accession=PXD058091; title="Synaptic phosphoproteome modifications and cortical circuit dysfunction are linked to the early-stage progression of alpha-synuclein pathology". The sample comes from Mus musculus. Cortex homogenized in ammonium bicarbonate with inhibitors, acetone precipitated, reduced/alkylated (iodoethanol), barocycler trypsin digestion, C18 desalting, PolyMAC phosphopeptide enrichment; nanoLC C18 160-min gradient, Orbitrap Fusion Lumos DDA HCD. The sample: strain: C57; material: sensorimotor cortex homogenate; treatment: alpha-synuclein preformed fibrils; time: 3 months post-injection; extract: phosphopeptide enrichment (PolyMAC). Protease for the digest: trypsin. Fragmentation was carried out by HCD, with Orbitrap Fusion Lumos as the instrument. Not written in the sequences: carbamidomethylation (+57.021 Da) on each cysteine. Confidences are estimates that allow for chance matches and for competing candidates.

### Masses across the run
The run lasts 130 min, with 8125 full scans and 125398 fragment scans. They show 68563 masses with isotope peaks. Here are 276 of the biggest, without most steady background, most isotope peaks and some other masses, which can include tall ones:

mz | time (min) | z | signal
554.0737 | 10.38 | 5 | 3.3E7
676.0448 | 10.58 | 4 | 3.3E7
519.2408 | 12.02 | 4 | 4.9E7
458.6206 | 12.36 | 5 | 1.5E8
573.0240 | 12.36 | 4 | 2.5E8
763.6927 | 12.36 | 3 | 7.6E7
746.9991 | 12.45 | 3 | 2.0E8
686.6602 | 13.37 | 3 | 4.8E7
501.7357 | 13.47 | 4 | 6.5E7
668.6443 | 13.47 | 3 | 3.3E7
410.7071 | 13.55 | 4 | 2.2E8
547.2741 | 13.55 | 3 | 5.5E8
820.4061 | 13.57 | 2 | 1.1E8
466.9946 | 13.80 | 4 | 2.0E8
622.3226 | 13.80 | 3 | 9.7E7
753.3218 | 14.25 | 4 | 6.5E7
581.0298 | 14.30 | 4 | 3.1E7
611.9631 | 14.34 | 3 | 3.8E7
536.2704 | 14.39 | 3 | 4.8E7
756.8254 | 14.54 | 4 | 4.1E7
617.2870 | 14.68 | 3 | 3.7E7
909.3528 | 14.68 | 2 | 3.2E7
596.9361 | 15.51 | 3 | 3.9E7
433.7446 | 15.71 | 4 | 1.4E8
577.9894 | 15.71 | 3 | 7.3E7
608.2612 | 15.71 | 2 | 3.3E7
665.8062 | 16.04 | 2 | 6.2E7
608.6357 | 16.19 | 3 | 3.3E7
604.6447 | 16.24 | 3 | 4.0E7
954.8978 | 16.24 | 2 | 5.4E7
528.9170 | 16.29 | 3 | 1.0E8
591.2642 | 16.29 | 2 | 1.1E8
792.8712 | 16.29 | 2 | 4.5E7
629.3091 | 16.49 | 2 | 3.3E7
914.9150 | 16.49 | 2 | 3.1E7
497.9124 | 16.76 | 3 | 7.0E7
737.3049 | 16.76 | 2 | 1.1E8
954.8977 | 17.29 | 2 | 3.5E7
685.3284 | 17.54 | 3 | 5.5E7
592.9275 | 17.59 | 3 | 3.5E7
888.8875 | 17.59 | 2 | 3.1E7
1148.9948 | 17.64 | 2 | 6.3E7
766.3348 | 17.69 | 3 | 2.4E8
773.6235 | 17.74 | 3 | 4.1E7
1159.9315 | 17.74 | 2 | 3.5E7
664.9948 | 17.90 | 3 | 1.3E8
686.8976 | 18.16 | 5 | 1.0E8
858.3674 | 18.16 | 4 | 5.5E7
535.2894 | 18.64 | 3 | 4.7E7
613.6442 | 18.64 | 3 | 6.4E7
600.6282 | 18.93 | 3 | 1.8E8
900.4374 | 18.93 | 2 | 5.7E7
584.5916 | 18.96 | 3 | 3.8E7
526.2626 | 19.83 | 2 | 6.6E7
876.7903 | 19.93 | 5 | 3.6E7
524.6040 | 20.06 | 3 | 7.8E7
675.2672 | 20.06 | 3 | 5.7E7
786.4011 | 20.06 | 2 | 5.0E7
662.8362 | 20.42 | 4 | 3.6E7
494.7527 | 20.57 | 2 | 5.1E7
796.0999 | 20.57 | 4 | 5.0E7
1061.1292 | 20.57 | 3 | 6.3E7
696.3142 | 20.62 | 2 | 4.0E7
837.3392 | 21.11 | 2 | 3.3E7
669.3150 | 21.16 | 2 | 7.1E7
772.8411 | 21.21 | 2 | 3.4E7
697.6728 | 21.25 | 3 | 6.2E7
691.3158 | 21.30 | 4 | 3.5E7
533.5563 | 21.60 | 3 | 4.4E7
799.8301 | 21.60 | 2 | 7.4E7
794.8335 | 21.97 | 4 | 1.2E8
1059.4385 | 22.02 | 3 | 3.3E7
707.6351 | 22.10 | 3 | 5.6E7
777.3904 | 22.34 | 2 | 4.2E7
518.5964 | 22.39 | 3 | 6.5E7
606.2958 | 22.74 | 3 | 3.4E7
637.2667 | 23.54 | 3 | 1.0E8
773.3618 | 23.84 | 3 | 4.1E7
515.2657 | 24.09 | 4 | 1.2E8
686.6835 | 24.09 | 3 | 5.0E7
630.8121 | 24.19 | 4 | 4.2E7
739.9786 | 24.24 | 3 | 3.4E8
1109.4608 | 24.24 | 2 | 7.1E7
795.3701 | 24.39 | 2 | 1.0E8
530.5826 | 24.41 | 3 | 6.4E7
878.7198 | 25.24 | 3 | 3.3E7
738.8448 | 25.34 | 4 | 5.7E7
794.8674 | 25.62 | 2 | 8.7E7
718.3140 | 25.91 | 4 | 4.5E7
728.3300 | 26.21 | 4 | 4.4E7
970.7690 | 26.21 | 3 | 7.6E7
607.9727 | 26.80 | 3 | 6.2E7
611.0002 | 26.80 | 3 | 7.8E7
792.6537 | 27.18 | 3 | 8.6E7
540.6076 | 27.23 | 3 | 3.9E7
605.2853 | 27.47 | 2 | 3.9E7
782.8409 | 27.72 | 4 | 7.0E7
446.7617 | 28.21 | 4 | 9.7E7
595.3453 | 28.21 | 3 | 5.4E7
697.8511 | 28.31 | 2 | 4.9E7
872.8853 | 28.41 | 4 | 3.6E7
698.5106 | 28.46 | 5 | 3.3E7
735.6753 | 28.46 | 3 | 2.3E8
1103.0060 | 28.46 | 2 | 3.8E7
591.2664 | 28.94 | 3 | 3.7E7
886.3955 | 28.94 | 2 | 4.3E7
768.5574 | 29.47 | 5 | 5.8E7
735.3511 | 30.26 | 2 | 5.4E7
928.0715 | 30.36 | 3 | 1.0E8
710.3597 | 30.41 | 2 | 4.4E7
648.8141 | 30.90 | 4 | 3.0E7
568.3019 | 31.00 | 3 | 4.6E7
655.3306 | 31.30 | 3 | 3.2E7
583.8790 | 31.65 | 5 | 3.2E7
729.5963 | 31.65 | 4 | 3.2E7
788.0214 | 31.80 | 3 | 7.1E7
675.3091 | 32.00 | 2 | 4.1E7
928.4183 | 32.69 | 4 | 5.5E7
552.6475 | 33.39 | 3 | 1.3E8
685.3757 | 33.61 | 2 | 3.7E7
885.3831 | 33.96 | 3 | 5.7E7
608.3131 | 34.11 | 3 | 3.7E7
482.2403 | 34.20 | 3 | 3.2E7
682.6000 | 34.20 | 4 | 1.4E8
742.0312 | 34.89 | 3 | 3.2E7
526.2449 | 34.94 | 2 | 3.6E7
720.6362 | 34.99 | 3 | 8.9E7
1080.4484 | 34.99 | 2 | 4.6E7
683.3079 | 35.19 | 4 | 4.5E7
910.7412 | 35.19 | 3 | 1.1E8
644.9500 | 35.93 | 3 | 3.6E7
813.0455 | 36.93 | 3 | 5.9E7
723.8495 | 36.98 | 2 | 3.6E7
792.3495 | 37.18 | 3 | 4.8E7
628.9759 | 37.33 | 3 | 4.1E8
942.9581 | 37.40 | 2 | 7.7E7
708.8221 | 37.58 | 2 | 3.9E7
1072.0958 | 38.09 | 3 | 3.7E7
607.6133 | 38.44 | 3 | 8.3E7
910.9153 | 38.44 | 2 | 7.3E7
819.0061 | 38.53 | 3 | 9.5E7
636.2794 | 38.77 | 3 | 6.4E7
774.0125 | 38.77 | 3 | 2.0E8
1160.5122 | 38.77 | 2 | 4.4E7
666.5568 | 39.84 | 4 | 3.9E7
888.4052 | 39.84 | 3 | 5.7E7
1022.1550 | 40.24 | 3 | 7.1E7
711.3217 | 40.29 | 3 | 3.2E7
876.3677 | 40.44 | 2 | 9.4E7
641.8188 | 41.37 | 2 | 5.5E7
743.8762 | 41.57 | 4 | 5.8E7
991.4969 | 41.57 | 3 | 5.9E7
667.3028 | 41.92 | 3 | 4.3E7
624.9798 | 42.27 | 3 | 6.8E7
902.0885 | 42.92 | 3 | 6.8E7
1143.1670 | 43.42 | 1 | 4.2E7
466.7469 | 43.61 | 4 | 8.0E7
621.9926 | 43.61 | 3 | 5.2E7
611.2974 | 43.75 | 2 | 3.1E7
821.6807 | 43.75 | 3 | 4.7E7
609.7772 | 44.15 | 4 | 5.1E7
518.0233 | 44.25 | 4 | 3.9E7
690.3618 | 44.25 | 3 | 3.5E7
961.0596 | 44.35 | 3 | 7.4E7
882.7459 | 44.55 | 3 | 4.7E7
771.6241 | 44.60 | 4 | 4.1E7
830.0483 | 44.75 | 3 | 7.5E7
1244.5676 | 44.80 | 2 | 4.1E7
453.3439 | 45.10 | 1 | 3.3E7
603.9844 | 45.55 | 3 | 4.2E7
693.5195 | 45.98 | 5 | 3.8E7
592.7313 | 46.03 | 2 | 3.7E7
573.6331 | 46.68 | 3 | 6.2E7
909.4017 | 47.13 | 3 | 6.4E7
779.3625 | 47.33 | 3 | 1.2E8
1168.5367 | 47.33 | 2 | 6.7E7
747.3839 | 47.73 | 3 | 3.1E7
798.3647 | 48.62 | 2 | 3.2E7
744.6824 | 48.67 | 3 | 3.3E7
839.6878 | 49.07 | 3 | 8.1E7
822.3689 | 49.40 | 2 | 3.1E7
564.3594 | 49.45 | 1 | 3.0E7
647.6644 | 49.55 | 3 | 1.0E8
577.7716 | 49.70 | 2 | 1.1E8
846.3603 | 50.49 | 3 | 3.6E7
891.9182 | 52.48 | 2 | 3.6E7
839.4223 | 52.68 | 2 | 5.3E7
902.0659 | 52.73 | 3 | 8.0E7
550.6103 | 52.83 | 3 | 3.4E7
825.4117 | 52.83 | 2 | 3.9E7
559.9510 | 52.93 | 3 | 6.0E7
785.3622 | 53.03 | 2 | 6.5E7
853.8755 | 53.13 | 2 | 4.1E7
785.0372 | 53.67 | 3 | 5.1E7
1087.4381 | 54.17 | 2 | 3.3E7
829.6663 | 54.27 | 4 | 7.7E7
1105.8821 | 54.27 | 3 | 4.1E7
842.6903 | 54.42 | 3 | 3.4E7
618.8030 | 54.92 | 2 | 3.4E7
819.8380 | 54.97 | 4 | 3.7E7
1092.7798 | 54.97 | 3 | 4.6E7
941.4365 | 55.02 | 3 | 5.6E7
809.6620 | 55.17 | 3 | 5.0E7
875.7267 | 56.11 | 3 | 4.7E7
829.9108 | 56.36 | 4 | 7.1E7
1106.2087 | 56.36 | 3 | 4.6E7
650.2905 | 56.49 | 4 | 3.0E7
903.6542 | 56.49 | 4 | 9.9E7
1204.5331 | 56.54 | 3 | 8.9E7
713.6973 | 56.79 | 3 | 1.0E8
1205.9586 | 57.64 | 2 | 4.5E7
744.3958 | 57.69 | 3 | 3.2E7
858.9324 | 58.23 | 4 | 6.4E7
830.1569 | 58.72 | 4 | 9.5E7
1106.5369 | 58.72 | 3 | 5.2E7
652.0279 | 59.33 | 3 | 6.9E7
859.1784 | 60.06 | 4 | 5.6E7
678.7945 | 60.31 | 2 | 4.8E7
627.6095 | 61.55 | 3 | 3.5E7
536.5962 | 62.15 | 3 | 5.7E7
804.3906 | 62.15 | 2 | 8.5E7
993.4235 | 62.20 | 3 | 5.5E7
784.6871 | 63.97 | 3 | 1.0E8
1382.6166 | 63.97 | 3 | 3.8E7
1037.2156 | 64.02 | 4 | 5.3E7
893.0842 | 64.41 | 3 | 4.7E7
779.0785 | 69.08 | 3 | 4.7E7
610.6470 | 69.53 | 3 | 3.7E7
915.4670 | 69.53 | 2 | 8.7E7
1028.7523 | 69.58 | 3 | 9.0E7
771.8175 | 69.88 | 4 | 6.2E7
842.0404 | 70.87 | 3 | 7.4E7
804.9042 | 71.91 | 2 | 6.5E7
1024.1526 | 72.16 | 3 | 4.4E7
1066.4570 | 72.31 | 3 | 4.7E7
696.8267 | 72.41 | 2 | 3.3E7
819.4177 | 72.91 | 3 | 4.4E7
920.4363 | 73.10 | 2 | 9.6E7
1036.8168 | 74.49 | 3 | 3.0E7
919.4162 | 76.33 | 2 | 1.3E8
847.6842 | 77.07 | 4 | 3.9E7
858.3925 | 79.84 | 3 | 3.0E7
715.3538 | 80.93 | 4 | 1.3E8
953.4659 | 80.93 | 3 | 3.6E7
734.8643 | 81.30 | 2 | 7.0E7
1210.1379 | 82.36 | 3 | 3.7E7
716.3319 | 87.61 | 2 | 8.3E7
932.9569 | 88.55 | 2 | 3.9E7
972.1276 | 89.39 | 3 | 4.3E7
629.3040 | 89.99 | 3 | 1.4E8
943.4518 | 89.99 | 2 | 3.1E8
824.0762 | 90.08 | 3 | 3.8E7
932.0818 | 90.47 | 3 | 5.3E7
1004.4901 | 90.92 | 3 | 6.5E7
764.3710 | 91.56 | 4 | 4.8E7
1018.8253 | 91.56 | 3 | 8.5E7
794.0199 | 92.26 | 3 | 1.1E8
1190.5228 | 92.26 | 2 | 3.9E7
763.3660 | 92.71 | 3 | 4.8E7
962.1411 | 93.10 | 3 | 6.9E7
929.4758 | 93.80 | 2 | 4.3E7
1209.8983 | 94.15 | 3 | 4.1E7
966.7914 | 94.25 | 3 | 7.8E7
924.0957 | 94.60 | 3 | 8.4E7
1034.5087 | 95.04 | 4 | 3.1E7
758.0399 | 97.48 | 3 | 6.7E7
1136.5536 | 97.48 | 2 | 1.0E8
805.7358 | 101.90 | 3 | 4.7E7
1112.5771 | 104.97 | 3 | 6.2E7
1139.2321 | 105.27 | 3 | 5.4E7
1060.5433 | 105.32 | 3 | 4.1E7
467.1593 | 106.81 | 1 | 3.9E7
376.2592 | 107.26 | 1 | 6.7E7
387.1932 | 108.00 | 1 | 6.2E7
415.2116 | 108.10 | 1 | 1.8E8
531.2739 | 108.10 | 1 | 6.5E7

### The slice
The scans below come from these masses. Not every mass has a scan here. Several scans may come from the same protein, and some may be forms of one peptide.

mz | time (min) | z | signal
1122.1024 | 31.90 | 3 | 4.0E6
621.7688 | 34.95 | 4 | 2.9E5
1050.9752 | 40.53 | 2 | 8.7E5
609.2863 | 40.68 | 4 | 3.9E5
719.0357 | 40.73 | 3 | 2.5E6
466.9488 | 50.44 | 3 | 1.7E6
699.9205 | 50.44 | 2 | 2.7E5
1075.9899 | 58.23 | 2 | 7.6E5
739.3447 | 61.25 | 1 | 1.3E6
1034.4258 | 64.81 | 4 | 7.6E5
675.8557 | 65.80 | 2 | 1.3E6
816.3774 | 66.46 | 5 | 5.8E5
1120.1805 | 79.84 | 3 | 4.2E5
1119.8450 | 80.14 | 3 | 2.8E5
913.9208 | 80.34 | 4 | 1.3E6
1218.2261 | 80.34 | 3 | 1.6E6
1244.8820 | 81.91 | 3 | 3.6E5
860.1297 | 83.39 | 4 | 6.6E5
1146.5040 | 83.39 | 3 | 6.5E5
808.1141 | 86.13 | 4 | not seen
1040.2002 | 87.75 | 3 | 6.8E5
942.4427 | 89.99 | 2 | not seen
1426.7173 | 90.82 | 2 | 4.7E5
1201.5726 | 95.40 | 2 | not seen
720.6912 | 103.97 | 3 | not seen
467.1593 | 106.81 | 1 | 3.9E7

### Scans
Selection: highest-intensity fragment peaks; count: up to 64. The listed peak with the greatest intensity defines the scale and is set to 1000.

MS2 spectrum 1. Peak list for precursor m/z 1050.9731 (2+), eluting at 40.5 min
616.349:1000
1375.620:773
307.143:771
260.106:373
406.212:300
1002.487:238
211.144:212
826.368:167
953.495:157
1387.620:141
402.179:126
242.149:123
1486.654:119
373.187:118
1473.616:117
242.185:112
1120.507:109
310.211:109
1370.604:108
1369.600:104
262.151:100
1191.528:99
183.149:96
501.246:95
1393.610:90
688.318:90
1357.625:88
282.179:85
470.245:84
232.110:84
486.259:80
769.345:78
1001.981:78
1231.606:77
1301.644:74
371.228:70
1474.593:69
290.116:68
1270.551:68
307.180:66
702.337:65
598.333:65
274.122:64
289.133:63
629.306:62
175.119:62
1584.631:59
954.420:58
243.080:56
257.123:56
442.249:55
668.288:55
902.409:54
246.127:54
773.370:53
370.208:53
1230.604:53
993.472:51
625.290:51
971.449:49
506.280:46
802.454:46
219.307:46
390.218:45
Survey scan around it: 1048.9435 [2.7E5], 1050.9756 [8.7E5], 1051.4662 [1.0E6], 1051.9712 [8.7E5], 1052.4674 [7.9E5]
Ions assigned: y5 616.349, y2 307.143, y3 406.212, b13-H3PO4 1387.620, b2 242.185, int(VPL) 310.211, int(PLVC) 470.245, b4 486.259, precursor-H3PO4(2+) 1001.981, y11-H3PO4 13C 1231.606, y12-H3PO4 1301.644, b3 371.228, y2-NH3 290.116, b6 702.337, y2-H2O 289.133, b8 902.409, b7 773.370, y11-H3PO4 1230.604, y7 802.454
Proposed sequence: LKEDSEAES[Phospho]TESVPLVCK
Reliability: likely
Close rivals: LKEDSEAEST[Phospho]ESVPLVCK - unlikely
Localization is not certain.
Source protein: Metabotropic glycine receptor (Gpr158, Q8C419)

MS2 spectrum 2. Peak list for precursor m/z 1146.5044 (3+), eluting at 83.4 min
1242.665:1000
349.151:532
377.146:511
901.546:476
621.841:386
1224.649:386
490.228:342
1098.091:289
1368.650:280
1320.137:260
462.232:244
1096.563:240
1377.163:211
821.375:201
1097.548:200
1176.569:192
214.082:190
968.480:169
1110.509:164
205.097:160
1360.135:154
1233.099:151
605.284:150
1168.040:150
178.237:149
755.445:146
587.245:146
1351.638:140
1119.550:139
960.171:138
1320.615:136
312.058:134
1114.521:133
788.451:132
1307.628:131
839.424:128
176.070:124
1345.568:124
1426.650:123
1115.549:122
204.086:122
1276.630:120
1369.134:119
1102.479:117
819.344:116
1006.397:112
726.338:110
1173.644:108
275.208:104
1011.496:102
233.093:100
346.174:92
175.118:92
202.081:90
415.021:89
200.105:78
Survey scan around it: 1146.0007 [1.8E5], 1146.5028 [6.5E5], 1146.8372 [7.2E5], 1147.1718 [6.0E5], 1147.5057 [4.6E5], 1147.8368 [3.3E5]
Ions assigned: y10 1242.665, b4-H3PO4 377.146, y7 901.546, y10(2+) 621.841, y10-H2O 1224.649, b5-H3PO4 490.228, y23(2+) 1368.650, b3-H3PO4 214.082, y23-NH3(2+) 1360.135, y19(2+) 1168.040, b3 312.058, y6 788.451, y14-NH3(2+) 839.424, int(PEDIRD) 726.338, y2 275.208, int(NS) 202.081
Proposed sequence: SGS[Phospho]YLNSSINSAWS[Phospho]EHSLDPEDIRDELKK
Reliability: unlikely
Close rivals: SGS[Phospho]YLNSSINS[Phospho]AWSEHSLDPEDIRDELKK - unlikely; SGS[Phospho]YLNSSINSAWSEHS[Phospho]LDPEDIRDELKK - unlikely; S[Phospho]GSYLNSSINSAWS[Phospho]EHSLDPEDIRDELKK - unlikely
Localization is not certain.
Source protein: Metabotropic glycine receptor (Gpr158, Q8C419), if the peptide is right

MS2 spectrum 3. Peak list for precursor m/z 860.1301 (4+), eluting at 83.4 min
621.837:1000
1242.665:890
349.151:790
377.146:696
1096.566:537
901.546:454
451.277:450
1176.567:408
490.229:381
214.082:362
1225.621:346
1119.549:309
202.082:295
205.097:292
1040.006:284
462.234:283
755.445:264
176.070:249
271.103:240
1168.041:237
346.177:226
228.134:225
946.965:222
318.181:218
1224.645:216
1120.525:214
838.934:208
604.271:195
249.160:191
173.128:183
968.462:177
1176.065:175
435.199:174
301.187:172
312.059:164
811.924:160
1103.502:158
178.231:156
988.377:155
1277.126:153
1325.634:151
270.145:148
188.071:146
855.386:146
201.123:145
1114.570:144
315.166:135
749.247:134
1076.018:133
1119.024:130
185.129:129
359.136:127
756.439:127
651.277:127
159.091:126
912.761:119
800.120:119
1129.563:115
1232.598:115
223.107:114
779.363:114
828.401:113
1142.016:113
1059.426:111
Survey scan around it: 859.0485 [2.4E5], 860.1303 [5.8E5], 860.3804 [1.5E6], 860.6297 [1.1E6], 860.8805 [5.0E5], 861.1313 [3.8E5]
Ions assigned: y10(2+) 621.837, y10 1242.665, b4-H3PO4 377.146, y7 901.546, y7(2+) 451.277, y20-H3PO4(2+) 13C 1176.567, b5-H3PO4 490.229, b3-H3PO4 214.082, int(NS) 202.082, y17-H3PO4(2+) 1040.006, y19(2+) 1168.041, int(LN) 228.134, y16-H3PO4(2+) 946.965, y14-H3PO4(2+) 838.934, b6-H3PO4 604.271, int(SI-CO) 173.128, y20-H3PO4(2+) 1176.065, y7(3+) 301.187, b3 312.059, int(SI) 201.123, int(LNS) 315.166, immonium W 159.091, y23(3+) 912.761
Proposed sequence: S[Phospho]GSYLNSSINSAWSEHS[Phospho]LDPEDIRDELKK
Reliability: possible
Close rivals: SGS[Phospho]YLNSSINSAWSEHS[Phospho]LDPEDIRDELKK - unlikely; S[Phospho]GSYLNSSINSAWS[Phospho]EHSLDPEDIRDELKK - unlikely
Localization is not certain.
Source protein: Metabotropic glycine receptor (Gpr158, Q8C419)

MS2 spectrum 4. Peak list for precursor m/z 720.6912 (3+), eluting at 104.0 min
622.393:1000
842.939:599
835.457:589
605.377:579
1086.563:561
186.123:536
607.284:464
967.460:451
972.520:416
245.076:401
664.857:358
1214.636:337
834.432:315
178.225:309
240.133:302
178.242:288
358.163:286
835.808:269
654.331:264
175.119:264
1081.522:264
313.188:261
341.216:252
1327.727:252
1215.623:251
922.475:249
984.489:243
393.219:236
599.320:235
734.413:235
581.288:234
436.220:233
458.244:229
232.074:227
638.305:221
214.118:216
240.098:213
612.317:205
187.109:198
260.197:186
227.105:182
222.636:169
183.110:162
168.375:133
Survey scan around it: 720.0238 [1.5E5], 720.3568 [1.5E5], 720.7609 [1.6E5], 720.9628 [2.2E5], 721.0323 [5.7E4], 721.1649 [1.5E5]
Ions assigned: none
Proposed sequence: not identified
Seems to contain ions of: ACVIHGTDLKDFTSEQIDEILQNHTEIVFAR/5 at m/z 720.76, with y1 175.119, b2 232.074, b5 581.288, y5 605.377, b6 638.305, b9 967.460, y8 972.520, y9 1086.563, y10 1214.636

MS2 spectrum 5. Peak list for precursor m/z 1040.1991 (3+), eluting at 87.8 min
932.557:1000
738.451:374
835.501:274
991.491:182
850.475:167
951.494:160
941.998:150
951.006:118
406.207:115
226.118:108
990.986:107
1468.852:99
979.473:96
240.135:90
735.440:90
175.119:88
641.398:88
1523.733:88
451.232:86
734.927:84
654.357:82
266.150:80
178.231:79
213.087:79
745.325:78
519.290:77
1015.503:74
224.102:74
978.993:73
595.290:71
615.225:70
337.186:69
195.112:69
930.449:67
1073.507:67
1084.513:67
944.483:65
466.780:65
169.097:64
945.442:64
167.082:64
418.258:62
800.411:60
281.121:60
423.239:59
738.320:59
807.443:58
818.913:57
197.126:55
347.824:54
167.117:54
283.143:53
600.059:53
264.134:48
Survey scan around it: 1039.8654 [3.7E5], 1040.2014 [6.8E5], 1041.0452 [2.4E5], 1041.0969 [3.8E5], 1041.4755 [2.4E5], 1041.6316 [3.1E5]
Ions assigned: y10 932.557, y8 738.451, y9 835.501, y16 1468.852, int(PAA) 240.135, y7 641.398, b5-H3PO4 451.232, y16(2+) 734.927, int(PPA) 266.150, int(PPPGLG) 519.290, b7-H3PO4 595.290, int(PPAA) 337.186, int(PP) 195.112, b22-NH3(2+) 1084.513, y10(2+) 466.780, int(PA) 169.097, y9(2+) 418.258, b3-H3PO4 281.121, b9-H3PO4 807.443, int(PP-CO) 167.117
Proposed sequence: NS[Phospho]PGLGSLVSPHGPHMPPAASIPPPPGLGGIK with an M+2 precursor
Reliability: likely
Close rivals: NSPGLGSLVS[Phospho]PHGPHMPPAASIPPPPGLGGIK with an M+2 precursor - unlikely; NSPGLGS[Phospho]LVSPHGPHMPPAASIPPPPGLGGIK with an M+2 precursor - unlikely
Localization is not certain.
Source protein: RING finger protein 214 (Rnf214, Q8BFU3)

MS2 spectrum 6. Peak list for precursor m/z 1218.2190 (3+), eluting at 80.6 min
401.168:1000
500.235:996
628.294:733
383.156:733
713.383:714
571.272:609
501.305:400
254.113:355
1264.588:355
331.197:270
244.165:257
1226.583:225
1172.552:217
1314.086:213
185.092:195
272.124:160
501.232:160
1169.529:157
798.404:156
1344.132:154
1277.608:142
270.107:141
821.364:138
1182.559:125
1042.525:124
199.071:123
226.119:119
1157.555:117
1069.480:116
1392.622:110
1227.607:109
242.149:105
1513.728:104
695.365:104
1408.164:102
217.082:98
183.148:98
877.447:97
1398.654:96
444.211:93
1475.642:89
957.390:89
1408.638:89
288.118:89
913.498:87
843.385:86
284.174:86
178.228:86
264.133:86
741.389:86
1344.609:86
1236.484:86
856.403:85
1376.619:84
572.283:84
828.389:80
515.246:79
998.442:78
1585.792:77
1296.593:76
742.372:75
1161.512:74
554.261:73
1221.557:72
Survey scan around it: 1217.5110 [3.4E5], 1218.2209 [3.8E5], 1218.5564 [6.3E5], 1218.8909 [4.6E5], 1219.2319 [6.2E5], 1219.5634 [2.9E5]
Ions assigned: b4 401.168, b5 500.235, b7 628.294, b4-H2O 383.156, y7 713.383, b6 571.272, y5 501.305, b3-H2O 254.113, y25-H3PO4(2+) 1264.588, y3 331.197, y2 244.165, y12-H3PO4 1226.583, y23-H3PO4(2+) 1172.552, b2 185.092, b3 272.124, b9 798.404, int(PDG) 270.107, int(SE-H2O) 199.071, y11 1157.555, y27(2+) 1392.622, y5-H2O(2+) 242.149, y7-H2O 695.365, int(SE) 217.082, int(ASE) 288.118, y9 913.498
Proposed sequence: [Acetyl]-AASEVAGLGAGTPSPSESSALCASKS[Phospho]DESLPDGLSPK
Reliability: likely
Close rivals: [Acetyl]-AASEVAGLGAGTPSPSESSALCAS[Phospho]KSDESLPDGLSPK - unlikely; [Acetyl]-AASEVAGLGAGTPSPSESS[Phospho]ALCASKSDESLPDGLSPK - unlikely; [Acetyl]-AASEVAGLGAGTPSPS[Phospho]ESSALCASKSDESLPDGLSPK - unlikely
Localization is not certain.
Source protein: RING finger protein 214 (Rnf214, Q8BFU3)

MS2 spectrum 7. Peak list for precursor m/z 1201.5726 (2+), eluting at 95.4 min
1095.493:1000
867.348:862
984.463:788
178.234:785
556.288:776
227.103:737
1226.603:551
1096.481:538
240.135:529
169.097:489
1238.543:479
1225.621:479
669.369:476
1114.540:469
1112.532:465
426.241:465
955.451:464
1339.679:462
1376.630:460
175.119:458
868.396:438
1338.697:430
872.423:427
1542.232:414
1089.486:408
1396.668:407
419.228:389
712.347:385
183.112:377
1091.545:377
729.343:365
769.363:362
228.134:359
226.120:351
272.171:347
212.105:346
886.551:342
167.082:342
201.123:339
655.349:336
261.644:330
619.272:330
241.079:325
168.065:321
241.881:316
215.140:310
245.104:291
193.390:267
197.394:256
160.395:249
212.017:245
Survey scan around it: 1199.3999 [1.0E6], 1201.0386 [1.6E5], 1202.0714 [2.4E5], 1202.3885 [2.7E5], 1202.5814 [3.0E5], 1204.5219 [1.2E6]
Ions assigned: none
Proposed sequence: no reliable match

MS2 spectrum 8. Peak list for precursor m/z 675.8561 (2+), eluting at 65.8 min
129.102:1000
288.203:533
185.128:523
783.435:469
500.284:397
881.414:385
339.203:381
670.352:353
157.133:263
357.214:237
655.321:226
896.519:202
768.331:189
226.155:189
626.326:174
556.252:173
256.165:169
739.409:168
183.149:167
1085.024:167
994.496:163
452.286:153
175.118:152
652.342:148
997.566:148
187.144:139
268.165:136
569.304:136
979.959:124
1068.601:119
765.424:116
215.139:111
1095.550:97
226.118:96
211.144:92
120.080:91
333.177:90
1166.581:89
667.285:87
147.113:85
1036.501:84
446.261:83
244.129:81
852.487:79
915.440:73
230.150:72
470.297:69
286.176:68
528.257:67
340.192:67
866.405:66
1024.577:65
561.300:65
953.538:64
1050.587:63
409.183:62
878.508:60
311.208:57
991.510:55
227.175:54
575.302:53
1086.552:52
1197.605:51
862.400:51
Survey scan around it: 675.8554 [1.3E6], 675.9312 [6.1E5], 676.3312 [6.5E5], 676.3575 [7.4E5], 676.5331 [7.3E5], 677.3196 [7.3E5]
Ions assigned: y2 288.203, b2 185.128, y7-H3PO4 783.435, y4 500.284, y7 881.414, b4-H2O 339.203, y6-H3PO4 670.352, a2 157.133, b4 357.214, y8-H3PO4 896.519, y6 768.331, b3 256.165, y8 994.496, b5-H2O 452.286, y1 175.118, y9-H3PO4 997.566, int(TI-CO) 187.144, int(ATI-H2O) 268.165, y5-H3PO4 569.304, y10-H3PO4 1068.601, int(TI) 215.139, y9 1095.550, int(AAT-H2O) 226.118, y10 1166.581, y5 667.285, int(AAT) 244.129, b5 470.297, int(ATI) 286.176, int(IL) 227.175
Proposed sequence: IAATILTS[Phospho]PDLR
Reliability: confident
Source protein: Aspartate aminotransferase, mitochondrial (Got2, P05202)

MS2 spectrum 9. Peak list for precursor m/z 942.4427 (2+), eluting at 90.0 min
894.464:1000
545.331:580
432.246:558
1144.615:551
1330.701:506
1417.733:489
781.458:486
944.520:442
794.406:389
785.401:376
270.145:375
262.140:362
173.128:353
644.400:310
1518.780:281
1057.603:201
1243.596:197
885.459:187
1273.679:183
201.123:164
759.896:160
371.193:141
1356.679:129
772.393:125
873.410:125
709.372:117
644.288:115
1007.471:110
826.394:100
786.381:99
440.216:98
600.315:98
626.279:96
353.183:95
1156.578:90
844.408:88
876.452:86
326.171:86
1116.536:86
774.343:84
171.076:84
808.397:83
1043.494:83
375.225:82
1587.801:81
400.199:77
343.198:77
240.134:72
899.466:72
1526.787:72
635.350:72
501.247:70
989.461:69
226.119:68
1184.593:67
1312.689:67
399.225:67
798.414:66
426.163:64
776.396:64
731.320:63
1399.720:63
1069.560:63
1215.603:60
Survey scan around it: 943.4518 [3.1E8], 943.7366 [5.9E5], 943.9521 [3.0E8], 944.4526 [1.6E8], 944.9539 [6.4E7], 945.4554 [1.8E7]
Ions assigned: y6 873.410, y8 1043.494
Proposed sequence: [Gln->pyro-Glu]-QMEQIVEGIKQS[Phospho]RM[Oxidation]K
Reliability: unlikely
Source protein: Coiled-coil domain-containing protein 93 (Ccdc93, Q7TQK5), if the peptide is right

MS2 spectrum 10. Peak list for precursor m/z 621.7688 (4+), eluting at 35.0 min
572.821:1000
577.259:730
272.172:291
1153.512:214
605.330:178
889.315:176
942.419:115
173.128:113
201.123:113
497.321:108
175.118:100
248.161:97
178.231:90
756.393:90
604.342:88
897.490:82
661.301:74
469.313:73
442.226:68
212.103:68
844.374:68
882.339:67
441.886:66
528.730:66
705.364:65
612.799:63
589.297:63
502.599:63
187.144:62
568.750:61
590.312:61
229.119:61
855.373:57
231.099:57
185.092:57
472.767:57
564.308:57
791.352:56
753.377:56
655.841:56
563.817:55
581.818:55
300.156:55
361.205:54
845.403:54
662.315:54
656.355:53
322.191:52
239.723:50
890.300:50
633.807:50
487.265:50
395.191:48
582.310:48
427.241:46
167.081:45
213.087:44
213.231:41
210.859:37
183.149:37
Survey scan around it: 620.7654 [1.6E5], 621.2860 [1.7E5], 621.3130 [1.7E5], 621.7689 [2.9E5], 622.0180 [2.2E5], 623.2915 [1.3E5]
Ions assigned: y10(2+) 577.259, y2 272.172, y10 1153.512, b7 889.315, y8 942.419, y1 175.118, y5 661.301, y9(2+) 528.730, y10-NH3(2+) 568.750, y7 855.373, y11(2+) 633.807
Proposed sequence: KY[Phospho]SNSDNVETIPNSGHMEEPR
Reliability: likely
Close rivals: KYSNS[Phospho]DNVETIPNSGHMEEPR - unlikely
Localization is not certain.
Source protein: Metabotropic glycine receptor (Gpr158, Q8C419)

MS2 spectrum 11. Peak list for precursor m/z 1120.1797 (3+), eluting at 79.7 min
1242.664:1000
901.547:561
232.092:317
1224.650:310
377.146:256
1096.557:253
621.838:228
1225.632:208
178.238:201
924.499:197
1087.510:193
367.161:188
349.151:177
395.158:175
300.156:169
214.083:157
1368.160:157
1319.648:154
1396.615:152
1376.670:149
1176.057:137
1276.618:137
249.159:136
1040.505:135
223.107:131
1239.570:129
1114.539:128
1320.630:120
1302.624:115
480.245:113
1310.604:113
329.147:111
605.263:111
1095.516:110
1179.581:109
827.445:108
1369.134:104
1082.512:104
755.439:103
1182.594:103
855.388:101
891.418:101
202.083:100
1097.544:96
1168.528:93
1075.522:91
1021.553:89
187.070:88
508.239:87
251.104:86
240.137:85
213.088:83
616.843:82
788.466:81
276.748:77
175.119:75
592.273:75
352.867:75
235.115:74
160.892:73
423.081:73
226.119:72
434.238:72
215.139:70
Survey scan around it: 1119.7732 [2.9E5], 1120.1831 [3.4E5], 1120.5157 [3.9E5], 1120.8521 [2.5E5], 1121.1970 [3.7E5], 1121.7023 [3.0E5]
Ions assigned: y10 1242.664, y7 901.547, b3 232.092, y10-H2O 1224.650, b4-H2O 377.146, y10(2+) 621.838, y10-NH3 1225.632, a4 367.161, b4 395.158, b3-H2O 214.083, y23-H3PO4(2+) 1319.648, y24-H3PO4(2+) 1376.670, y20-H3PO4(2+) 1176.057, int(SY-CO) 223.107, a5 480.245, b6-NH3 605.263, b9-H2O 891.418, int(NS) 202.083, y18-H3PO4(2+) 1075.522, b5 508.239, int(SY) 251.104, int(DP) 213.088, y6 788.466
Proposed sequence: SGSYLNSSINSAWS[Phospho]EHSLDPEDIRDELKK with an M+1 precursor
Reliability: possible
Close rivals: SGSYLNSSINSAWSEHS[Phospho]LDPEDIRDELKK with an M+1 precursor - unlikely; SGSYLNSSINS[Phospho]AWSEHSLDPEDIRDELKK with an M+1 precursor - unlikely
Localization is not certain.
Source protein: Metabotropic glycine receptor (Gpr158, Q8C419)

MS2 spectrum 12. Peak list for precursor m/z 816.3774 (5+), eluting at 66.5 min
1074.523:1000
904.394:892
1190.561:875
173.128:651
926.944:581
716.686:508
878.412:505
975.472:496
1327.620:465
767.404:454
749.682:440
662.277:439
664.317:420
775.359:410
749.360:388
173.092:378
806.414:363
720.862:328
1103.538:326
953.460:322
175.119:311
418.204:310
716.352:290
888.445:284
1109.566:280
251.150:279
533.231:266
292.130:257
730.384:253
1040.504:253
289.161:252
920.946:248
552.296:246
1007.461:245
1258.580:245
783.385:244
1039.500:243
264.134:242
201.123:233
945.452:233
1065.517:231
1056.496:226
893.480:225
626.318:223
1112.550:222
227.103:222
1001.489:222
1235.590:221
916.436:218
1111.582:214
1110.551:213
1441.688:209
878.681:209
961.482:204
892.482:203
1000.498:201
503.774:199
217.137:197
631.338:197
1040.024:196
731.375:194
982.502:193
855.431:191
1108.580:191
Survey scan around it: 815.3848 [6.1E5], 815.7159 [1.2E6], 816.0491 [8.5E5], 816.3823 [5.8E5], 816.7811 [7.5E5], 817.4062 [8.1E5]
Ions assigned: y10 1190.561, y15(2+) 926.944, y14(2+) 878.412, y8 975.472, y11 1327.620, y5 662.277, y11(2+) 664.317, y6 775.359, b2 173.092, y12(2+) 720.862, y9 1103.538, y1 175.119, y3 418.204, y7 888.445, y4 533.231, y2 289.161, y17(2+) 1056.496, y20(2+) 1235.590
Proposed sequence: ATEGLYQANHKS[Phospho]IDKTEVCPWEIHSQSLLEDENR
Reliability: likely
Close rivals: ATEGLY[Phospho]QANHKSIDKTEVCPWEIHSQSLLEDENR - unlikely; ATEGLYQANHKSIDKT[Phospho]EVCPWEIHSQSLLEDENR - unlikely
Localization is not certain.
Source protein: Metabotropic glycine receptor (Gpr158, Q8C419)

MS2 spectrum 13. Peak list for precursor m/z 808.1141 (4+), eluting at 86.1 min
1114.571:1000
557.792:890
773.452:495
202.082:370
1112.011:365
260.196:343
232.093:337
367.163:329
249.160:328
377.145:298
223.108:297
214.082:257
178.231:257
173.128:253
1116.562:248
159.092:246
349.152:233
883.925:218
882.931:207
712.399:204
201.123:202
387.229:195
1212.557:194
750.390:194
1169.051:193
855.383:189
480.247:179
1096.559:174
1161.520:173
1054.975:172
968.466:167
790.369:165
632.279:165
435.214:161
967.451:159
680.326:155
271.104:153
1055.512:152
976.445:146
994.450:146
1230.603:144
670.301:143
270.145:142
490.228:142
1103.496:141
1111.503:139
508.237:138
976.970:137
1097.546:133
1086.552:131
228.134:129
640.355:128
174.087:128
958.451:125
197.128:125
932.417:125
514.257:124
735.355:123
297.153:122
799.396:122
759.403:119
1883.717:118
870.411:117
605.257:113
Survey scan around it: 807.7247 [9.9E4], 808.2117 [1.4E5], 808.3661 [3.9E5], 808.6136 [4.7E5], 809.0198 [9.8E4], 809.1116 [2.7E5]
Ions assigned: y9 1114.571, y9(2+) 557.792, y6 773.452, int(NS) 202.082, y19-H3PO4(2+) 1112.011, y2 260.196, b3 232.093, b4-H2O 377.145, b3-H2O 214.082, int(SI-CO) 173.128, immonium W 159.092, y15-H3PO4(2+) 882.931, int(SI) 201.123, y6(2+) 387.229, a5 480.247, y9-H2O 1096.559, b5-H2O 490.228, b5 508.237, y9-NH3 1097.546, int(LN) 228.134, int(NS-CO) 174.087, b6-NH3 605.257
Proposed sequence: SGSYLNSSINSAWS[Phospho]EHSLDPEDIRDELK
Reliability: possible
Close rivals: SGSYLNSSINSAWSEHS[Phospho]LDPEDIRDELK - possible
Localization is not certain.
Source protein: Metabotropic glycine receptor (Gpr158, Q8C419)

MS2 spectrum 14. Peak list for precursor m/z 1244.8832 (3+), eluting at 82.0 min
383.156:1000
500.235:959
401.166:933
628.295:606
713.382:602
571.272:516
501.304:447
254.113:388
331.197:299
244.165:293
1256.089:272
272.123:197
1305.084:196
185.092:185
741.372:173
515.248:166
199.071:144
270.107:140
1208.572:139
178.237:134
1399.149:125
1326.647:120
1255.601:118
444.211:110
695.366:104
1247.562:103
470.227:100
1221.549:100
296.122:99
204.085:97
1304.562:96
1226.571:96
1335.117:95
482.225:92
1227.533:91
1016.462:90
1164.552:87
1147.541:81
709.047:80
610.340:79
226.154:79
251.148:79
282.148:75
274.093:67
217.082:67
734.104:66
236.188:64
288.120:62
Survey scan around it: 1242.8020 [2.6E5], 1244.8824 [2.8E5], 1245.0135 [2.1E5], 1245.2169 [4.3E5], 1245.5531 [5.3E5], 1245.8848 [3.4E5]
Ions assigned: b4-H2O 383.156, b5 500.235, b4 401.166, b7 628.295, y7 713.382, b6 571.272, y5 501.304, b3-H2O 254.113, y3 331.197, y2 244.165, b3 272.123, b2 185.092, b8 741.372, int(SE-H2O) 199.071, int(PDG) 270.107, y7-H2O 695.366, int(PDGLS) 470.227, y23(2+) 1221.549, b5-H2O 482.225, y2-H2O 226.154, int(SE) 217.082, int(ASE) 288.120
Proposed sequence: [Acetyl]-AASEVAGLGAGTPS[Phospho]PSESSALCASKSDES[Phospho]LPDGLSPK
Reliability: unlikely
Close rivals: [Acetyl]-AASEVAGLGAGT[Phospho]PSPSESSALCASKSDES[Phospho]LPDGLSPK - unlikely; [Acetyl]-AASEVAGLGAGTPS[Phospho]PSESSALCASKS[Phospho]DESLPDGLSPK - unlikely; [Acetyl]-AASEVAGLGAGT[Phospho]PSPSESSALCASKS[Phospho]DESLPDGLSPK - unlikely
Localization is not certain.
Source protein: RING finger protein 214 (Rnf214, Q8BFU3), if the peptide is right

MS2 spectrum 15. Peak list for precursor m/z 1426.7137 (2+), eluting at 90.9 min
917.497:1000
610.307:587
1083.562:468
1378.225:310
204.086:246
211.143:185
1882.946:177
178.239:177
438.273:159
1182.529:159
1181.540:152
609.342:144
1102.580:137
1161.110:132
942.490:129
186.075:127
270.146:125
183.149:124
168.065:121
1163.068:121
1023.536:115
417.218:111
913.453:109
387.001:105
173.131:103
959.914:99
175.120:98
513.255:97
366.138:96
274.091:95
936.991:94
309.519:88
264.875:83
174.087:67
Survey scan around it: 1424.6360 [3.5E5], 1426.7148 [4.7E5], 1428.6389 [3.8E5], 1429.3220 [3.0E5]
Ions assigned: y9 917.497, y6 610.307, y11-H3PO4 1083.562, int(PI) 211.143, int(PILN) 438.273, y11 1181.540, b3-H2O 270.146, int(PI-CO) 183.149, b4-H2O 417.218, a2 173.131, y1 175.120, y5 513.255
Proposed sequence: SLSFPILNPALSQSSQPS[Phospho]PPLPGSHGR with an M+1 precursor
Reliability: possible
Source protein: RING finger protein 214 (Rnf214, Q8BFU3), if the peptide is right

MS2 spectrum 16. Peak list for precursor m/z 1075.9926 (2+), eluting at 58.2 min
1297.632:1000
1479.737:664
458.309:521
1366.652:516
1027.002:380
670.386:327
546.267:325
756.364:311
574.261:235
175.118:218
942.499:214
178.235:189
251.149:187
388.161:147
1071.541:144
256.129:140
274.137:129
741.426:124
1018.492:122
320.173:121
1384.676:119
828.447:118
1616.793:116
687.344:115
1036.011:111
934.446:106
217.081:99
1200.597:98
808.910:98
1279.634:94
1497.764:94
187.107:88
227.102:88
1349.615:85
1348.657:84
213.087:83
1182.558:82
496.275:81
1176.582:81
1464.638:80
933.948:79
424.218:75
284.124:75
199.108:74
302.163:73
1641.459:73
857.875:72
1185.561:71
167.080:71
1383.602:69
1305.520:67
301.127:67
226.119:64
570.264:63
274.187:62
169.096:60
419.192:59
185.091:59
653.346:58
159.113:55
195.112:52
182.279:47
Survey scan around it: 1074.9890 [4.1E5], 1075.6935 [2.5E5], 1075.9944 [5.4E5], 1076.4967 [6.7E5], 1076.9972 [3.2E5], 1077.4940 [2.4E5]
Ions assigned: y12 1297.632, y14-H3PO4 1479.737, y4 458.309, y13-H3PO4 1366.652, precursor-H3PO4(2+) 1027.002, y6 670.386, a5 546.267, b7-H3PO4 756.364, b5 574.261, y1 175.118, y9 942.499, int(HL) 251.149, int(SYH) 388.161, y10 1071.541, b3-H2O 256.129, b3 274.137, y7 741.426, y8 828.447, y15-H3PO4 1616.793, b6 687.344, y17-H3PO4(2+) 13C 934.446, y11 1200.597, y15-H3PO4(2+) 808.910, y12-H2O 1279.634, b2 187.107, int(PE) 227.102, int(PD) 213.087, y11-H2O 1182.558, int(PDALV) 496.275, y13 1464.638, y17-H3PO4(2+) 933.948, int(APD) 284.124, int(PE-CO) 199.108, b13-H3PO4 1383.602, b11-H2O 1305.520, int(YH) 301.127, y2 274.187, b2-H2O 169.096, b4-H2O 419.192, int(PD-CO) 185.091, a2 159.113
Proposed sequence: SVSYHLS[Phospho]PEENSAPDALVR
Reliability: confident
Source protein: Protein phosphatase 1 regulatory subunit 16A (Ppp1r16a, Q923M0)

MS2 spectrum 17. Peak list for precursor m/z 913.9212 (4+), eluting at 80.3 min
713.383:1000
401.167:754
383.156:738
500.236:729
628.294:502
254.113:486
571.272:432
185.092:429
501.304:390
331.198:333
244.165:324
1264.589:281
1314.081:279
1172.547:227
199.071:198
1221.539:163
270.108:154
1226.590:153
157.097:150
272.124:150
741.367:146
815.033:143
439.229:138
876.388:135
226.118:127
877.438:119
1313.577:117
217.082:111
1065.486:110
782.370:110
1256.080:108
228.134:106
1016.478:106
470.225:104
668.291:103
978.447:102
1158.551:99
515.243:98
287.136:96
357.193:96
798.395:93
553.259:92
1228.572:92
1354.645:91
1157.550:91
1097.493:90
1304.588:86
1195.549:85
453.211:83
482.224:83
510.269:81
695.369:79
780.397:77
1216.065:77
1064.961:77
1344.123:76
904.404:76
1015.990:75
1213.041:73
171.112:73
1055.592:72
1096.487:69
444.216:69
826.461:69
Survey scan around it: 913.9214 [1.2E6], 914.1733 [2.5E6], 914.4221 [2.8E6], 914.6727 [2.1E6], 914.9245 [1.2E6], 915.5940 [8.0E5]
Ions assigned: y7 713.383, b4 401.167, b4-H2O 383.156, b5 500.236, b7 628.294, b3-H2O 254.113, b6 571.272, b2 185.092, y5 501.304, y3 331.198, y2 244.165, y25-H3PO4(2+) 1264.589, y25(2+) 13C 1314.081, y23-H3PO4(2+) 1172.547, int(SE-H2O) 199.071, y23(2+) 1221.539, int(PDG) 270.108, y12-H3PO4 1226.590, a2 157.097, b3 272.124, b8 741.367, y25(2+) 1313.577, int(SE) 217.082, int(VAG) 228.134, int(PDGLS) 470.225, y11 13C 1158.551, int(GAGT) 287.136, y7(2+) 357.193, b9 798.395, b6-H2O 553.259, y11 1157.550, y25-H2O(2+) 1304.588, b5-H2O 482.224, y7-H2O 695.369, b9-H2O 780.397, y24-H3PO4(2+) 1216.065, y20(2+) 1064.961, y20-H3PO4(2+) 1015.990, y23-NH3(2+) 1213.041, int(VA) 171.112, y8 826.461
Proposed sequence: [Acetyl]-AASEVAGLGAGTPSPSESSALCASKS[Phospho]DESLPDGLSPK
Reliability: unlikely
Close rivals: [Acetyl]-AASEVAGLGAGTPSPSESSALCASKSDES[Phospho]LPDGLSPK - unlikely; [Acetyl]-AASEVAGLGAGTPSPSESS[Phospho]ALCASKSDESLPDGLSPK - unlikely; [Acetyl]-AASEVAGLGAGTPSPSES[Phospho]SALCASKSDESLPDGLSPK - unlikely
Localization is not certain.
Source protein: RING finger protein 214 (Rnf214, Q8BFU3)

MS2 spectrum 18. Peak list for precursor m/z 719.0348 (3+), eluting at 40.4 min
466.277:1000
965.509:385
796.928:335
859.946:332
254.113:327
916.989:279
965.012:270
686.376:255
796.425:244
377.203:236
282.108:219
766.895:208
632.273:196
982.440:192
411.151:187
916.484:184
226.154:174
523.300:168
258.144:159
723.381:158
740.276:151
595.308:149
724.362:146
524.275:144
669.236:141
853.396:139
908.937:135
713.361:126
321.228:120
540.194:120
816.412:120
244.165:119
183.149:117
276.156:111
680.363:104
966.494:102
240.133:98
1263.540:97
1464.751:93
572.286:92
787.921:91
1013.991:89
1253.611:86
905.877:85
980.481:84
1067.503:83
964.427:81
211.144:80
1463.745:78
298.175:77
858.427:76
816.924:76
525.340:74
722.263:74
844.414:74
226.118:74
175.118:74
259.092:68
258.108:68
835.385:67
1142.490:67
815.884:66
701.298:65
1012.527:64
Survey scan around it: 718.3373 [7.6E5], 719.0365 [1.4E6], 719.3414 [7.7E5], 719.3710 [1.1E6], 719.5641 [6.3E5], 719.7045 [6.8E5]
Ions assigned: y4 466.277, y19-H3PO4(2+) 13C 965.509, b16-H3PO4(2+) 13C 796.928, y17-H3PO4(2+) 859.946, y18-H3PO4(2+) 13C 916.989, y19-H3PO4(2+) 965.012, precursor-H3PO4(3+) 686.376, b16-H3PO4(2+) 796.425, y15-H3PO4(2+) 766.895, y18-H3PO4(2+) 916.484, b2 226.154, y10-H3PO4(2+) 523.300, y14-H3PO4(2+) 723.381, y17(2+) 908.937, precursor-NH3(3+) 713.361, b3-H2O 321.228, int(PL-CO) 183.149, y10(2+) 572.286, y19(2+) 1013.991, int(PL) 211.144, b6-NH3(2+) 298.175, b5 525.340, y1 175.118, y15(2+) 815.884, b10 1012.527
Proposed sequence: KPLSVSPSTDGLRSPS[Phospho]PPPR
Reliability: likely
Close rivals: KPLSVSPSTDGLRS[Phospho]PSPPPR - unlikely
Localization is not certain.
Source protein: Isoform 2 of Sorbin and SH3 domain-containing protein 2 (Sorbs2, Q3UTJ2-2) (or a close relative)

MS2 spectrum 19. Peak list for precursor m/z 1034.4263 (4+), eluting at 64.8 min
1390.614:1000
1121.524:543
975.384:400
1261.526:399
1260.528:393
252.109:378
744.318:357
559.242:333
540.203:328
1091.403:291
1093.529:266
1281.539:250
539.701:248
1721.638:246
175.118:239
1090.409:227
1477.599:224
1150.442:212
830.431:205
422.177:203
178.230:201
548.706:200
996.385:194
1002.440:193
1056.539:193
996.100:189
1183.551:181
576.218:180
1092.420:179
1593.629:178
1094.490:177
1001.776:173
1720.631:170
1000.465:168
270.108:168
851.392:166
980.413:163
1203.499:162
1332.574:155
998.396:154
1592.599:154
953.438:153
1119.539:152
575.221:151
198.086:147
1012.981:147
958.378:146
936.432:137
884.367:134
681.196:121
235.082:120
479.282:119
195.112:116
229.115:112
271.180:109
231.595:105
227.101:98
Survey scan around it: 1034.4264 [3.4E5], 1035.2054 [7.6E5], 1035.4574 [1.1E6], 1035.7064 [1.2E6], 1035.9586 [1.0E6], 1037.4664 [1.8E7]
Ions assigned: none
Proposed sequence: unassigned

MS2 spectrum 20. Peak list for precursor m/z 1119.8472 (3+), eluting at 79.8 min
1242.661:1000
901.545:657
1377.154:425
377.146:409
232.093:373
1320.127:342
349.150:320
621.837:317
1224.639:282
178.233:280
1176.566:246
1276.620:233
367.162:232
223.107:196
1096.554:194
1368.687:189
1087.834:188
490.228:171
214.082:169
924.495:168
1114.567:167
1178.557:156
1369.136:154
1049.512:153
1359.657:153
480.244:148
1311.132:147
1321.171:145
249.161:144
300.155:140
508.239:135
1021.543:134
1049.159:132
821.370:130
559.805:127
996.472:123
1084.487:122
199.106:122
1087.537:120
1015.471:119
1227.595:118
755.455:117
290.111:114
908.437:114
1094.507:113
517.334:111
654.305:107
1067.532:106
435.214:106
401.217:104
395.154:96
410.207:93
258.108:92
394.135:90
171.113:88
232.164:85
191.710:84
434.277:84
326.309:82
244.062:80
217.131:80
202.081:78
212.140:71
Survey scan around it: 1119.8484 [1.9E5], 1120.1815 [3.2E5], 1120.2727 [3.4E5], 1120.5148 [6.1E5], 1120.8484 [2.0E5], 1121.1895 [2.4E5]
Ions assigned: y10 1242.661, y7 901.545, b4-H2O 377.146, b3 232.093, y10(2+) 621.837, a4 367.162, b5-H2O 490.228, b3-H2O 214.082, a5 480.244, b5 508.239, y4 517.334, b4 395.154
Proposed sequence: SGSYLNSSINSAWS[Phospho]EHSLDPEDIRDELKK
Reliability: unlikely
Close rivals: SGSYLNSSINSAWSEHS[Phospho]LDPEDIRDELKK - unlikely; SGSYLNSS[Phospho]INSAWSEHSLDPEDIRDELKK - unlikely; SGSYLNS[Phospho]SINSAWSEHSLDPEDIRDELKK - unlikely
Localization is not certain.
Source protein: Metabotropic glycine receptor (Gpr158, Q8C419), if the peptide is right

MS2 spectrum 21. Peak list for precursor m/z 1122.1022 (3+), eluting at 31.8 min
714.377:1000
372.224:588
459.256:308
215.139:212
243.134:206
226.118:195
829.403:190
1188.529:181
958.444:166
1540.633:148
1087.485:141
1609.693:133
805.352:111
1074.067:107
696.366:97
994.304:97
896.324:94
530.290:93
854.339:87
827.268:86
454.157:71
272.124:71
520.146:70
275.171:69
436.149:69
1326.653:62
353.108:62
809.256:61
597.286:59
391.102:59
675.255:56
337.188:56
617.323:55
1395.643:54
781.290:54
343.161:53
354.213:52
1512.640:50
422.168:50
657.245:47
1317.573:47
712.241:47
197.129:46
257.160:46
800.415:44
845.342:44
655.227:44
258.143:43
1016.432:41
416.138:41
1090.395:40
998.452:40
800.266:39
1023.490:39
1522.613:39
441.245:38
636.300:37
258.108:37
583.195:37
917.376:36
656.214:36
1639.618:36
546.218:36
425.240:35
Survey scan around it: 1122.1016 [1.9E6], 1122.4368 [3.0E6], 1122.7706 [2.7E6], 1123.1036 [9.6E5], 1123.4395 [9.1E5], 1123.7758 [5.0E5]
Ions assigned: y7 714.377, y3 372.224, y4 459.256, a2 215.139, b2 243.134, int(QP) 226.118, y8 829.403, y11 1188.529, y9 958.444, y10 1087.485, y7-H2O 696.366, y5 530.290, y16-H3PO4(2+) 854.339, int(VGD) 272.124, y2 275.171, b6-H2O 597.286, y6 617.323, int(PSAS) 343.161, y3-H2O 354.213, y12 1317.573, y2-H2O 257.160, y2-NH3 258.143, int(EGDN) 416.138, y4-H2O 441.245, int(QE) 258.108
Proposed sequence: ELVGDTGSQEGDNEQPS[Phospho]GS[Phospho]ETEEDPSASPQK
Reliability: likely
Close rivals: ELVGDTGS[Phospho]QEGDNEQPS[Phospho]GSETEEDPSASPQK - unlikely; ELVGDT[Phospho]GSQEGDNEQPS[Phospho]GSETEEDPSASPQK - unlikely; ELVGDTGS[Phospho]QEGDNEQPSGS[Phospho]ETEEDPSASPQK - unlikely
Localization is not certain.
Source protein: Small integral membrane protein 13 (Smim13, E9Q942)

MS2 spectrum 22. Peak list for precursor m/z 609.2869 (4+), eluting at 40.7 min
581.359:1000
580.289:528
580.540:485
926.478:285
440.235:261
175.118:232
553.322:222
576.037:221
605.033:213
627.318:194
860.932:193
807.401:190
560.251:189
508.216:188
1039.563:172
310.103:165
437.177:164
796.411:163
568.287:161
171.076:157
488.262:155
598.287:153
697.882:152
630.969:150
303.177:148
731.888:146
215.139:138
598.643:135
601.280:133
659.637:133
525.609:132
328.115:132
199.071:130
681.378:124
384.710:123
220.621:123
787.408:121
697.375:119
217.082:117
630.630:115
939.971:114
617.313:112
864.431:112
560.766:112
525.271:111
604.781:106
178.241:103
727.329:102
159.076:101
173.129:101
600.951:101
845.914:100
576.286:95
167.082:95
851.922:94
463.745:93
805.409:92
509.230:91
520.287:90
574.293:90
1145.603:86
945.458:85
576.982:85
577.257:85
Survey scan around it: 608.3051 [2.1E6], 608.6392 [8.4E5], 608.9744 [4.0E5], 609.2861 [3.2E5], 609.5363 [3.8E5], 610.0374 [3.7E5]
Ions assigned: y8 926.478, y3 440.235, y1 175.118, y4 553.322, precursor-NH3(4+) 605.033, y15-H3PO4(2+) 860.932, y9 1039.563, y14-H3PO4(2+) 796.411, b6-H2O 598.287, y12(2+) 13C 697.882, y16(3+) 13C 630.969, y2 303.177, y13-H3PO4(2+) 731.888, y17(3+) 659.637, b3-NH3 328.115, b2-NH3 199.071, y5 681.378, y6(2+) 384.710, y3(2+) 220.621, y12(2+) 697.375, y16(3+) 630.630, y17-H3PO4(2+) 939.971, precursor-H2O(4+) 604.781, b7-H2O 727.329, y8(2+) 463.745, y9(2+) 520.287
Proposed sequence: QSELSAEES[Phospho]PEKLGTSQLHQR
Reliability: confident
Source protein: Coiled-coil domain-containing protein 93 (Ccdc93, Q7TQK5)

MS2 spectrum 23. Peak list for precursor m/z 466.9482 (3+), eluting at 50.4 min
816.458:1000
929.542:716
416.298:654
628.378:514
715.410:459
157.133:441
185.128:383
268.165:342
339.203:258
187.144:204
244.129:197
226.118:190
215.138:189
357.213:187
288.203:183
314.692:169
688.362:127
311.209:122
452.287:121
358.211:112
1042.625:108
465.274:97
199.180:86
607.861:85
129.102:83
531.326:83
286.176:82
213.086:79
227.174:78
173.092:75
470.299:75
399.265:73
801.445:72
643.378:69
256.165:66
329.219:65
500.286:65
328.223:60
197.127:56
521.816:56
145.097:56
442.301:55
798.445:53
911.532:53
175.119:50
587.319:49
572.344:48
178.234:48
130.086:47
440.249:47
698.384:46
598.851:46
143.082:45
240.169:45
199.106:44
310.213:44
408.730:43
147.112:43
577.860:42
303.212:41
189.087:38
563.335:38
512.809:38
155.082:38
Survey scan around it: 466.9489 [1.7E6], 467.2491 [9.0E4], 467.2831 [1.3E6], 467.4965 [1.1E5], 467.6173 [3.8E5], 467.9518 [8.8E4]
Relative to scan 8, the neutral mass is about 48.13 Da heavier. Shared peaks include scan 8's b2, b3, b4 and b5. Shifted by that mass: that scan's y5 to 715.410 (y6 here), y6 to 816.458 (y7 here), y7 to 929.542 (y8 here), y8 to 1042.625 (y9 here).
Ions assigned: y7 816.458, y8 929.542, y3 416.298, y5 628.378, y6 715.410, a2 157.133, b2 185.128, int(ATI-H2O) 268.165, b4-H2O 339.203, int(TI-CO) 187.144, int(AAT) 244.129, int(AAT-H2O) 226.118, int(TI) 215.138, b4 357.213, y5(2+) 314.692, b5-H2O 452.287, y6(2+) 358.211, y9 1042.625, y8(2+) 465.274, int(IL-CO) 199.180, y11(2+) 607.861, y1-H2O 129.102, y4 531.326, int(ATI) 286.176, int(PD) 213.086, int(IL) 227.174, int(AT) 173.092, b5 470.299, y12(2+) 643.378, b3 256.165, a4 329.219, int(TIL) 328.223, int(TI-H2O) 197.127, y9(2+) 521.816, int(AT-CO) 145.097, a5 442.301, y7-H2O 798.445, y8-H2O 911.532, y10(2+) 572.344, y1-NH3 130.086, y6-NH3 698.384, y11-H2O(2+) 598.851, int(AA) 143.082, int(TIL-H2O) 310.213, y7(2+) 408.730, y1 147.112, y2 303.212, int(TS) 189.087, y10-H2O(2+) 563.335, y9-H2O(2+) 512.809, int(AT-H2O) 155.082
Proposed sequence: IAATILTSPDLRK
Reliability: confident
Source protein: Aspartate aminotransferase, mitochondrial (Got2, P05202)

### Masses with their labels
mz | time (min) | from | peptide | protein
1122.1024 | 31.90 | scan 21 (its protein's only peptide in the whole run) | ELVGDTGSQEGDNEQPS[Phospho]GS[Phospho]ETEEDPSASPQK (site uncertain) | Smim13 (rests on one peptide)
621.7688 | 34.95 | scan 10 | KY[Phospho]SNSDNVETIPNSGHMEEPR (site uncertain) | Gpr158
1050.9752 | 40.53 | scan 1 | LKEDSEAES[Phospho]TESVPLVCK (site uncertain) | Gpr158
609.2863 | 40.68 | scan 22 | QSELSAEES[Phospho]PEKLGTSQLHQR | Ccdc93
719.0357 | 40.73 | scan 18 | KPLSVSPSTDGLRSPS[Phospho]PPPR (site uncertain) | Sorbs2 (or a close relative)
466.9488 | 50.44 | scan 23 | IAATILTSPDLRK | Got2
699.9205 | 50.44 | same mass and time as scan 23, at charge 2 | IAATILTSPDLRK | Got2
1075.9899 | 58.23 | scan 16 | SVSYHLS[Phospho]PEENSAPDALVR | Ppp1r16a
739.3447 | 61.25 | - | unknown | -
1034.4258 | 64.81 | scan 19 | unknown | -
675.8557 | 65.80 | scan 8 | IAATILTS[Phospho]PDLR | Got2
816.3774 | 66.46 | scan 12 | ATEGLYQANHKS[Phospho]IDKTEVCPWEIHSQSLLEDENR (site uncertain) | Gpr158
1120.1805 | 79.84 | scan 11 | SGSYLNSSINSAWS[Phospho]EHSLDPEDIRDELKK with an M+1 precursor (site uncertain) | Gpr158
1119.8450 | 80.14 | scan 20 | SGSYLNSSINSAWS[Phospho]EHSLDPEDIRDELKK (only a guess) | Gpr158, if the peptide is right
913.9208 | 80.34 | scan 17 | [Acetyl]-AASEVAGLGAGTPSPSESSALCASKS[Phospho]DESLPDGLSPK (site uncertain) | Rnf214
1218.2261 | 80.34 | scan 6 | [Acetyl]-AASEVAGLGAGTPSPSESSALCASKS[Phospho]DESLPDGLSPK (site uncertain) | Rnf214
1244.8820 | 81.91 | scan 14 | [Acetyl]-AASEVAGLGAGTPS[Phospho]PSESSALCASKSDES[Phospho]LPDGLSPK (only a guess) | Rnf214, if the peptide is right
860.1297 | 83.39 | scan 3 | S[Phospho]GSYLNSSINSAWSEHS[Phospho]LDPEDIRDELKK (site uncertain) | Gpr158
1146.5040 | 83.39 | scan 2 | SGS[Phospho]YLNSSINSAWS[Phospho]EHSLDPEDIRDELKK (only a guess) | Gpr158, if the peptide is right
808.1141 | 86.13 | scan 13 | SGSYLNSSINSAWS[Phospho]EHSLDPEDIRDELK (site uncertain) | Gpr158
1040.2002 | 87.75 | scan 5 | NS[Phospho]PGLGSLVSPHGPHMPPAASIPPPPGLGGIK with an M+2 precursor (site uncertain) | Rnf214
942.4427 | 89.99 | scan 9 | [Gln->pyro-Glu]-QMEQIVEGIKQS[Phospho]RM[Oxidation]K (only a guess) | Ccdc93, if the peptide is right
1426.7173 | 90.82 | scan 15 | SLSFPILNPALSQSSQPS[Phospho]PPLPGSHGR with an M+1 precursor (uncertain) | Rnf214, if the peptide is right
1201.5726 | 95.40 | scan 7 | unknown | -
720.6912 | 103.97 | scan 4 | unknown | -
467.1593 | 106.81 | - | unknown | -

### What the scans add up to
- Scans 1, 3, 10, 11, 12 and 13: 5 peptides of Metabotropic glycine receptor (Gpr158, Q8C419). These scans cover residues 692-720, 861-878, 942-962 and 1048-1081 of its 1200 residues. Scans 2 and 20 may belong here too.
- Scans 5, 6 and 17: 2 peptides of RING finger protein 214 (Rnf214, Q8BFU3). These scans cover residues 2-38 and 510-541 of its 668 residues. Scans 14 and 15 may belong here too.
- Scans 8 and 23: 2 peptides of Aspartate aminotransferase, mitochondrial (Got2, P05202). These scans cover residues 326-338 of its 430 residues.